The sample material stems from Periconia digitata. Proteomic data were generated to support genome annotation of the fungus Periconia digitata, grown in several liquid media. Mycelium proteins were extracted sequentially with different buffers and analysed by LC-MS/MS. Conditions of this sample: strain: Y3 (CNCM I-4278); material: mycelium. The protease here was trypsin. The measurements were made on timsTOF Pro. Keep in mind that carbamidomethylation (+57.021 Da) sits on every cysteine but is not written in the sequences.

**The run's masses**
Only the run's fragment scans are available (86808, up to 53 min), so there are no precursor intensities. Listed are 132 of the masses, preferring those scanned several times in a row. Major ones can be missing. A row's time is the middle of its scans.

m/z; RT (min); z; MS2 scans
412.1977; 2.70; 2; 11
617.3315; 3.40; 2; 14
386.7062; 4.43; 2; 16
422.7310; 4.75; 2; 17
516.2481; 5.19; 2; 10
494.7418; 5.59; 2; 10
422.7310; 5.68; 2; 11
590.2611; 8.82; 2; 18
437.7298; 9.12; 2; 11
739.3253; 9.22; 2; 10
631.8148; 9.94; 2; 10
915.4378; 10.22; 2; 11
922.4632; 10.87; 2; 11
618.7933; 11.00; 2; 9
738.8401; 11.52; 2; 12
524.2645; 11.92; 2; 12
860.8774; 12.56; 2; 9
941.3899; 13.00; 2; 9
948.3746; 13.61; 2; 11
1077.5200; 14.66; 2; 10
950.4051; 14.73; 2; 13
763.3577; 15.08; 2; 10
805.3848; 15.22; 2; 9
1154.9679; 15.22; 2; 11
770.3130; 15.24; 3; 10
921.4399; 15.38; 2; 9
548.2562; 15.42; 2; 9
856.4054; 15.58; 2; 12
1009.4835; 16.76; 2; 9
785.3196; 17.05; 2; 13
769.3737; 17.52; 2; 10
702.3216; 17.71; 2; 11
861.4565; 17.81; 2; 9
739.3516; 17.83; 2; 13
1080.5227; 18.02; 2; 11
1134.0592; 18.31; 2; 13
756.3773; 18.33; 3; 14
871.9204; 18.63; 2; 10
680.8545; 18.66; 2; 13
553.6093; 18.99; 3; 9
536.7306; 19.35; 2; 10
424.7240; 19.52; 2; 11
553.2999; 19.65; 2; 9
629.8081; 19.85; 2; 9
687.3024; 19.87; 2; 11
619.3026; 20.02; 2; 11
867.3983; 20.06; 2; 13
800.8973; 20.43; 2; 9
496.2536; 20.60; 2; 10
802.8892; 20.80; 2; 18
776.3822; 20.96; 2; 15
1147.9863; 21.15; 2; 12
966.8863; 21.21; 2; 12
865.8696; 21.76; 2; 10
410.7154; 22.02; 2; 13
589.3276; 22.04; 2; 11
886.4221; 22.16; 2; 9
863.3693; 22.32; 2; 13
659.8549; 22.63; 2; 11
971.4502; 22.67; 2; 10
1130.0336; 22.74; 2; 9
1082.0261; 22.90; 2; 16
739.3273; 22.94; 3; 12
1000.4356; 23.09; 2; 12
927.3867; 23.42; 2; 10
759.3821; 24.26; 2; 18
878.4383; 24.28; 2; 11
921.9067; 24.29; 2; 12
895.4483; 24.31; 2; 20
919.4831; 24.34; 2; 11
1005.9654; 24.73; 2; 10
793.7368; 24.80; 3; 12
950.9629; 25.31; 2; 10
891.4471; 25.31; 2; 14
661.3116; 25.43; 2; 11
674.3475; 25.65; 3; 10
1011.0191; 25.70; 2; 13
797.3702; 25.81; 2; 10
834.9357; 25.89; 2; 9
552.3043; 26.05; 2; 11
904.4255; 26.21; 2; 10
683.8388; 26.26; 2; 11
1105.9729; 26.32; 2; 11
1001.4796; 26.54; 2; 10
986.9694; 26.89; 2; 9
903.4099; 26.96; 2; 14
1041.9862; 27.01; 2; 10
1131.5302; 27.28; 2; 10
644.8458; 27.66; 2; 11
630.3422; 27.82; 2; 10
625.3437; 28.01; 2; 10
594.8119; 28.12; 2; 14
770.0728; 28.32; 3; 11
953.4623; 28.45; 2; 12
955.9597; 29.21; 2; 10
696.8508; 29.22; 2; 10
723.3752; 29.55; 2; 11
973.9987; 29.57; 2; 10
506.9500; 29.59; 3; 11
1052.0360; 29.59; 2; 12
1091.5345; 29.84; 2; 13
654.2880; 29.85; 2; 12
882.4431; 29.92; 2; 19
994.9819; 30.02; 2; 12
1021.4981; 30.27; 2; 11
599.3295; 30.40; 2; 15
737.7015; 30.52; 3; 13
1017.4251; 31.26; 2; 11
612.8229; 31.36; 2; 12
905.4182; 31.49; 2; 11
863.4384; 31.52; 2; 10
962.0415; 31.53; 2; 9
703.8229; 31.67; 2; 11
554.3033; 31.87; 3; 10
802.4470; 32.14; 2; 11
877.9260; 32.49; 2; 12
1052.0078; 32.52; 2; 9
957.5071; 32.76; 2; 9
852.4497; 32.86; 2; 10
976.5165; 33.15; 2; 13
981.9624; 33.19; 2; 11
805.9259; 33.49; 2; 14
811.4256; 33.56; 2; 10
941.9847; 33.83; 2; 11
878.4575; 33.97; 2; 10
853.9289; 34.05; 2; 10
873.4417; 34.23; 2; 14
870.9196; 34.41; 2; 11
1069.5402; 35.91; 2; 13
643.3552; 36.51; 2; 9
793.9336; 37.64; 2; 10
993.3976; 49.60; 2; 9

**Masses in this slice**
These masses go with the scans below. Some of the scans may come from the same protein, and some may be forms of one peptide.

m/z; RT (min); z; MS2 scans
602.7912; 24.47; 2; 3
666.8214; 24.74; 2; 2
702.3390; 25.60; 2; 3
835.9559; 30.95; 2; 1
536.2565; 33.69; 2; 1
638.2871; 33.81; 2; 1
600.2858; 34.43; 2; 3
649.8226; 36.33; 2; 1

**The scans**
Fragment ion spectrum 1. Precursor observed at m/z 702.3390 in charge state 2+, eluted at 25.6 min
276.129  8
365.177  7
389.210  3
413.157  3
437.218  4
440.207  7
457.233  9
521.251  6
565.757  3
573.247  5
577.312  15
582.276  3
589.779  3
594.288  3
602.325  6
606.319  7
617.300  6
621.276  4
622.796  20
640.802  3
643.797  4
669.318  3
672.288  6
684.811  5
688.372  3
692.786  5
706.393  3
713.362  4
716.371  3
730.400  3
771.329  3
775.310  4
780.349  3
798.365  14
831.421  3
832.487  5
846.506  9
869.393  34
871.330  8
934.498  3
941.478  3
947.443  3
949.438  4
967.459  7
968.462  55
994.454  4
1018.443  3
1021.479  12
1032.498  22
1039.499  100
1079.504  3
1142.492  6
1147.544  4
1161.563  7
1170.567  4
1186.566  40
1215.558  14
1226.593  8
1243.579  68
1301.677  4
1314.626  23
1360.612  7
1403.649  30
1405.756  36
Peak annotations: 365.177 (y4), 440.207 (b4-NH3), 457.233 (b4), 606.319 (y7), 669.318 (b6), 780.349 (b7-H2O), 798.365 (b7), 869.393 (b8), 947.443 (y10), 968.462 (b9), 1021.479 (b10-H2O), 1039.499 (b10), 1186.566 (b11), 1243.579 (b12), 1314.626 (b13)
Top candidate: KDVNPDEAVAFGAA
Estimated confidence: 0.99
From: Endoplasmic reticulum chaperone BiP (PDIGIT_LOCUS5104, A0A9W4U9G3)

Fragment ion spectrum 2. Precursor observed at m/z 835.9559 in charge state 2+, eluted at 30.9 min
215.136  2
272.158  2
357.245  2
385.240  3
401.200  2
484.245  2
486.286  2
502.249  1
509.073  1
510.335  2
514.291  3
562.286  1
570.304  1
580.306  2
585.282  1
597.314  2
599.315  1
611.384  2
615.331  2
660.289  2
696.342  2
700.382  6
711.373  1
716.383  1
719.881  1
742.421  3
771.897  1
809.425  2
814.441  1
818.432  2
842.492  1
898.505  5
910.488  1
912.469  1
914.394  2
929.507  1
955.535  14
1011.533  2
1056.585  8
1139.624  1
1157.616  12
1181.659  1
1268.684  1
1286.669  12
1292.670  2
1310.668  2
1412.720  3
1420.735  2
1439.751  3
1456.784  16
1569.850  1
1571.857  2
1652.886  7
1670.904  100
Peak annotations: 215.136 (b2), 272.158 (b3), 357.245 (a4), 385.240 (b4), 401.200 (internal GIET), 486.286 (a5), 510.335 (y4), 514.291 (b5), 570.304 (y11-H2O²⁺), 597.314 (b6-H2O), 611.384 (y5), 615.331 (b6), 700.382 (y13²⁺), 716.383 (b7), 719.881 (y14-H2O²⁺), 742.421 (y6), 898.505 (y8), 929.507 (b10), 955.535 (y9), 1056.585 (y10), 1139.624 (y11-H2O), 1157.616 (y11), 1268.684 (y12-H2O), 1286.669 (y12), 1439.751 (y14-NH3), 1456.784 (y14), 1569.850 (y15), 1670.904 (precursor)
Top candidate: TLGIETTGGVMTHLIK
Estimated confidence: 0.99
From: Endoplasmic reticulum chaperone BiP (PDIGIT_LOCUS5104, A0A9W4U9G3)

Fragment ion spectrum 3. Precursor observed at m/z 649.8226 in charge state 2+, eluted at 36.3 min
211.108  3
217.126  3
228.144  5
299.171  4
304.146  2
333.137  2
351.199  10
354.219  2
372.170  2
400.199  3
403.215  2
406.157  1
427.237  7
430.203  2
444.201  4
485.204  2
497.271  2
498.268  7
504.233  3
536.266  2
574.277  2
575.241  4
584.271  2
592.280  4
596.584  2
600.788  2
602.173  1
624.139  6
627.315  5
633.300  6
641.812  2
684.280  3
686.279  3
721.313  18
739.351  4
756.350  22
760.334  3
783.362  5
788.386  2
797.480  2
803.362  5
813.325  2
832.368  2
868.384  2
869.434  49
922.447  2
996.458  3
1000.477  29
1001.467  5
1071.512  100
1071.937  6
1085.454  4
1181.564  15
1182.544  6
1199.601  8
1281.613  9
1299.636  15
Peak annotations: 211.108 (b2-NH3), 299.171 (b3), 351.199 (y3), 406.157 (internal EEF), 430.203 (b4), 498.268 (y4), 536.266 (y9²⁺), 627.315 (y5), 756.350 (y6), 783.362 (b7-H2O), 869.434 (y7), 1000.477 (y8), 1071.512 (y9), 1181.564 (y10-H2O), 1182.544 (y10-NH3)
Top candidate: VQAMLEEFFGK
Estimated confidence: 0.99
From: Endoplasmic reticulum chaperone BiP (PDIGIT_LOCUS5104, A0A9W4U9G3)

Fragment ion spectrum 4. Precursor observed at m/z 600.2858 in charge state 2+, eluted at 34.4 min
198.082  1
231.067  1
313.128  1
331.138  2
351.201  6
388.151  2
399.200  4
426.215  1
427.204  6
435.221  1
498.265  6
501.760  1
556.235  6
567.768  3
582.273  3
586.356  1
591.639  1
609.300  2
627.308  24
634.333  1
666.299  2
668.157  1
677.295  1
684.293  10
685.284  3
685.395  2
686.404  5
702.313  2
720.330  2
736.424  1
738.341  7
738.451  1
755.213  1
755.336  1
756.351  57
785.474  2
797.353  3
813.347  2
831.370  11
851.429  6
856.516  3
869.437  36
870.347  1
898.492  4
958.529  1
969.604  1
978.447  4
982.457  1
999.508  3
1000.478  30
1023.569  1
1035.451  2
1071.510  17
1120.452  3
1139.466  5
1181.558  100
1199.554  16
Against scan 3, this peptide measures about 99.07 Da lighter. Recurring here: that scan's y3, y4, y5, y6, y7, y8 and y9. Shifted by that mass: scan 3's b4 to 331.138 (b3 here).
Peak annotations: 313.128 (b3-H2O), 331.138 (b3), 351.201 (y3), 426.215 (b4-H2O), 427.204 (b4-NH3), 435.221 (y7²⁺), 498.265 (y4), 556.235 (b5-NH3), 609.300 (y5-H2O), 627.308 (y5), 684.293 (b6-H2O), 685.284 (b6-NH3), 702.313 (b6), 738.341 (y6-H2O), 756.351 (y6), 831.370 (b7-H2O), 851.429 (y7-H2O), 869.437 (y7), 978.447 (b8-H2O), 982.457 (y8-H2O), 1000.478 (y8), 1035.451 (b9-H2O), 1071.510 (y9)
Top candidate: QAMLEEFFGK
Estimated confidence: 0.99
From: Endoplasmic reticulum chaperone BiP (PDIGIT_LOCUS5104, A0A9W4U9G3)

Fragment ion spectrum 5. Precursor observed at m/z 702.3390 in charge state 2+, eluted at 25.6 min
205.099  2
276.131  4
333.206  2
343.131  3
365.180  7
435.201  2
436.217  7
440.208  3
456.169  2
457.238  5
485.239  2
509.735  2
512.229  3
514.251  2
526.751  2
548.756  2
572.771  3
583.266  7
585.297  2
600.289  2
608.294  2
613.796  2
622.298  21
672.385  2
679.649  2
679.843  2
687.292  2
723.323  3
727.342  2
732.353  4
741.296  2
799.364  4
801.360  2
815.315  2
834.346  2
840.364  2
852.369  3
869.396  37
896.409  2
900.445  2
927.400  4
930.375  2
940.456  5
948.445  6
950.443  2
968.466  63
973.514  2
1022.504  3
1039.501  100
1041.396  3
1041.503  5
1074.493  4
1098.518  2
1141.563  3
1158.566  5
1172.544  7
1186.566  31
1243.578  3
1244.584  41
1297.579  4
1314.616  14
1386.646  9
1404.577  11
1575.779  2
The same precursor as scan 1 and at about the same time. The peaks in common include scan 1's b4, b8, b9, b10, b11, b12, b13 and y4.
Peak annotations: 276.131 (internal AFG), 365.180 (y4), 435.201 (b8²⁺), 436.217 (y5), 440.208 (b4-NH3), 456.169 (internal NPDE), 457.238 (b4), 512.229 (internal PDEAV), 583.266 (internal PDEAVA), 622.298 (b12²⁺), 852.369 (b8-NH3), 869.396 (b8), 968.466 (b9), 1039.501 (b10), 1158.566 (a11), 1186.566 (b11), 1243.578 (b12), 1314.616 (b13)
Top candidate: KDVNPDEAVAFGAA
Estimated confidence: 0.99
From: Endoplasmic reticulum chaperone BiP (PDIGIT_LOCUS5104, A0A9W4U9G3)

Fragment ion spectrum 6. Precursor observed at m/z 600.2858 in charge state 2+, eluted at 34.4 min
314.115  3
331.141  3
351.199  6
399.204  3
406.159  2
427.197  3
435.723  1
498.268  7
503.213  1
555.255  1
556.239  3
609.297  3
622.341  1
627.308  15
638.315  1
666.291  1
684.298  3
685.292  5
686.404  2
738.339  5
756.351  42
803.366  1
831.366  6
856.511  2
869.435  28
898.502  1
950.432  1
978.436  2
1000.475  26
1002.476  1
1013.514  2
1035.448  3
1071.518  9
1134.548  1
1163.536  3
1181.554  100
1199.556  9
Same precursor as scan 4 and at about the same time. Shared peaks include that scan's b3, y3, y4, y5, y6, y7, y8 and y9.
Peak annotations: 314.115 (b3-NH3), 331.141 (b3), 351.199 (y3), 406.159 (internal EEF), 427.197 (b4-NH3), 498.268 (y4), 503.213 (internal MLEE), 555.255 (b5-H2O), 556.239 (b5-NH3), 609.297 (y5-H2O), 627.308 (y5), 684.298 (b6-H2O), 738.339 (y6-H2O), 756.351 (y6), 831.366 (b7-H2O), 869.435 (y7), 978.436 (b8-H2O), 1000.475 (y8), 1035.448 (b9-H2O), 1071.518 (y9)
Top candidate: QAMLEEFFGK
Estimated confidence: 0.99
From: Endoplasmic reticulum chaperone BiP (PDIGIT_LOCUS5104, A0A9W4U9G3)

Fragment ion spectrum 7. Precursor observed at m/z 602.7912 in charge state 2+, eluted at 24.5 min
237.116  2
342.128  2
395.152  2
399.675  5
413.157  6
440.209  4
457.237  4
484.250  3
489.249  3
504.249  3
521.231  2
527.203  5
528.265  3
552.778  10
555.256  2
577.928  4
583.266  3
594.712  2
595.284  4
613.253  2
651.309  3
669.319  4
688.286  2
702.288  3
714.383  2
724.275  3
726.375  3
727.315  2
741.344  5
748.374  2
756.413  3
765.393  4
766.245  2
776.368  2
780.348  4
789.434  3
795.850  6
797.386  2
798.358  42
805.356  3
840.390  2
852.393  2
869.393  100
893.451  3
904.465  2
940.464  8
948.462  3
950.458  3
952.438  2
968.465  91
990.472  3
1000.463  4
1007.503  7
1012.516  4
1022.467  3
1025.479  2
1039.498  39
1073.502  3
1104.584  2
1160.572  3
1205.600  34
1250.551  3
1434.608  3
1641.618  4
Against scan 1, the neutral mass is about 199.10 Da lighter. The peaks in common include that scan's b4, b6, b7, b8, b9 and b10.
Peak annotations: 342.128 (internal PDE), 440.209 (b4-NH3), 457.237 (b4), 583.266 (internal PDEAVA), 651.309 (b6-H2O), 669.319 (b6), 780.348 (b7-H2O), 798.358 (b7), 869.393 (b8), 940.464 (a9), 950.458 (b9-H2O), 968.465 (b9), 1022.467 (b10-NH3), 1039.498 (b10)
Top candidate: KDVNPDEAVAF
Estimated confidence: 0.99
From: Endoplasmic reticulum chaperone BiP (PDIGIT_LOCUS5104, A0A9W4U9G3)

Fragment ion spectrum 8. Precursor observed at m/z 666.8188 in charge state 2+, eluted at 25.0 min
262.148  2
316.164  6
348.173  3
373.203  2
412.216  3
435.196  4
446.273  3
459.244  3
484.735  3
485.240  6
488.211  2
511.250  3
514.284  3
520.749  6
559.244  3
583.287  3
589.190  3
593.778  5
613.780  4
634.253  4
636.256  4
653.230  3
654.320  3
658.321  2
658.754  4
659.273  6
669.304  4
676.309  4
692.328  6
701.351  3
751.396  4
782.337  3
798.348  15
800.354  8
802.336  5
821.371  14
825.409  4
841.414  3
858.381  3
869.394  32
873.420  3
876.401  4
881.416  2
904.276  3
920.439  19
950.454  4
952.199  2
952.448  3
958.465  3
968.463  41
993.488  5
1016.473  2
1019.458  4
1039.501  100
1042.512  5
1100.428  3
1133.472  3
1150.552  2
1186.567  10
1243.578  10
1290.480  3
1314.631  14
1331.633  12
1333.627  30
Compared with scan 1, the neutral mass is about 71.04 Da lighter. Shared peaks include that scan's b6, b7, b8, b9, b10, b11 and b12. Shifted by that mass: scan 1's y10 to 876.401 (y9 here).
Peak annotations: 435.196 (b8²⁺), 484.735 (b9²⁺), 511.250 (b10-H2O²⁺), 593.778 (b11²⁺), 613.780 (b12-NH3²⁺), 669.304 (b6), 798.348 (b7), 858.381 (y9-H2O), 869.394 (b8), 876.401 (y9), 950.454 (b9-H2O), 968.463 (b9), 1039.501 (b10), 1186.567 (b11), 1243.578 (b12)
Top candidate: KDVNPDEAVAFGA
Estimated confidence: 0.99
From: Endoplasmic reticulum chaperone BiP (PDIGIT_LOCUS5104, A0A9W4U9G3)

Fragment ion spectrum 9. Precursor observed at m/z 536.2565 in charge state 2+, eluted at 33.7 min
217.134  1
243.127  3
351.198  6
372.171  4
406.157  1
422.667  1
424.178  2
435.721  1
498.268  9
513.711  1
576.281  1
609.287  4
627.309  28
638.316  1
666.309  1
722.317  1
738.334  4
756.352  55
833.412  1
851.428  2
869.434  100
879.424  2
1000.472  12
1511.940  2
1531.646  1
Against scan 4, this peptide measures about 128.06 Da lighter. Recurring here: scan 4's y3, y4, y5, y6, y7 and y8.
Peak annotations: 351.198 (y3), 372.171 (internal LEE), 406.157 (internal EEF), 498.268 (y4), 627.309 (y5), 738.334 (y6-H2O), 756.352 (y6), 851.428 (y7-H2O), 869.434 (y7), 1000.472 (y8)
Top candidate: AMLEEFFGK
Estimated confidence: 0.99
From: Endoplasmic reticulum chaperone BiP (PDIGIT_LOCUS5104, A0A9W4U9G3)

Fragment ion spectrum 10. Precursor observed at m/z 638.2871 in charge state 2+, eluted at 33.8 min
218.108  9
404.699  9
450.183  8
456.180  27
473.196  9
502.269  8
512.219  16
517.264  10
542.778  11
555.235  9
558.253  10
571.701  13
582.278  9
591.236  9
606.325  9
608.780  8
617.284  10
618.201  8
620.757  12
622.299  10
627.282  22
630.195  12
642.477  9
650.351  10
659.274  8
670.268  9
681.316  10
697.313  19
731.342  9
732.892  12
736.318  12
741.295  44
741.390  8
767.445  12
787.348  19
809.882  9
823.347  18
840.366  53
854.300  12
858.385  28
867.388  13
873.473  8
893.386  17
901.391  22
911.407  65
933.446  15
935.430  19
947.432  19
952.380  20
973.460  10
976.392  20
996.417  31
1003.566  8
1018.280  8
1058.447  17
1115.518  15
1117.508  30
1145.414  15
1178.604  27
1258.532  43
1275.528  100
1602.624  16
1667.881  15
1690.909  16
Compared with scan 1, the neutral mass is about 128.10 Da lighter. Shared peaks include that scan's y7 and y10. Moved by the same mass: scan 1's b7 to 670.268 (b6 here), b8 to 741.295 (b7 here), b9 to 840.366 (b8 here), b10 to 911.407 (b9 here).
Peak annotations: 606.325 (y7), 670.268 (b6), 741.295 (b7), 823.347 (b8-NH3), 840.366 (b8), 893.386 (b9-H2O), 911.407 (b9), 947.432 (y10), 1115.518 (b11)
Top candidate: DVNPDEAVAFGAA
Estimated confidence: 0.99
From: Endoplasmic reticulum chaperone BiP (PDIGIT_LOCUS5104, A0A9W4U9G3)

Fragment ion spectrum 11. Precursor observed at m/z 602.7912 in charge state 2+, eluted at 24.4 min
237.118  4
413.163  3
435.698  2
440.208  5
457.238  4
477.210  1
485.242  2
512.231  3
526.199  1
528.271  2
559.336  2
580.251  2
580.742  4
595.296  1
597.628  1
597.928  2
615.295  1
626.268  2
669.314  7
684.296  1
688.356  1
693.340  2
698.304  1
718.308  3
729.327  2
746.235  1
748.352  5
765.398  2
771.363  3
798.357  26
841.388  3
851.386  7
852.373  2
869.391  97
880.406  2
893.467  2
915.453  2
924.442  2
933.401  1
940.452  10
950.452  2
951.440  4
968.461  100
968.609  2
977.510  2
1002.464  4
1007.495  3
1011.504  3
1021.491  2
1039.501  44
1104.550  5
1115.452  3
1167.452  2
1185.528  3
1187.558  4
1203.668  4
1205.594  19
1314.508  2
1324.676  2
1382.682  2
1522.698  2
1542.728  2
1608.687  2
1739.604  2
The same precursor as scan 7 and at about the same time. The peaks in common include scan 7's b4, b6, b7, b8, b9 and b10.
Peak annotations: 237.118 (y2), 413.163 (internal PDEA), 440.208 (b4-NH3), 457.238 (b4), 512.231 (internal PDEAV), 669.314 (b6), 748.352 (y7), 798.357 (b7), 851.386 (b8-H2O), 852.373 (b8-NH3), 869.391 (b8), 950.452 (b9-H2O), 951.440 (b9-NH3), 968.461 (b9), 1011.504 (a10), 1021.491 (b10-H2O), 1039.501 (b10)
Top candidate: KDVNPDEAVAF
Estimated confidence: 0.99
From: Endoplasmic reticulum chaperone BiP (PDIGIT_LOCUS5104, A0A9W4U9G3)

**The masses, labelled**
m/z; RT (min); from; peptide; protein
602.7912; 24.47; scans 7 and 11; KDVNPDEAVAF; Endoplasmic reticulum chaperone BiP (A0A9W4U9G3)
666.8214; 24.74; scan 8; KDVNPDEAVAFGA; Endoplasmic reticulum chaperone BiP (A0A9W4U9G3)
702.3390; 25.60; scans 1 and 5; KDVNPDEAVAFGAA; Endoplasmic reticulum chaperone BiP (A0A9W4U9G3)
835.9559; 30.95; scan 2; TLGIETTGGVMTHLIK; Endoplasmic reticulum chaperone BiP (A0A9W4U9G3)
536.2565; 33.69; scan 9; AMLEEFFGK; Endoplasmic reticulum chaperone BiP (A0A9W4U9G3)
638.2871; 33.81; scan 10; DVNPDEAVAFGAA; Endoplasmic reticulum chaperone BiP (A0A9W4U9G3)
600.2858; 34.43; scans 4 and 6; QAMLEEFFGK; Endoplasmic reticulum chaperone BiP (A0A9W4U9G3)
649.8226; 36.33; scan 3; VQAMLEEFFGK; Endoplasmic reticulum chaperone BiP (A0A9W4U9G3)

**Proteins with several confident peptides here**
- Scans 1, 2, 3, 4, 5, 6, 7, 8, 9, 10 and 11: 8 peptides of Endoplasmic reticulum chaperone BiP (PDIGIT_LOCUS5104, A0A9W4U9G3). These scans cover residues 393-403, 407-420 and 444-459 of its 674 residues.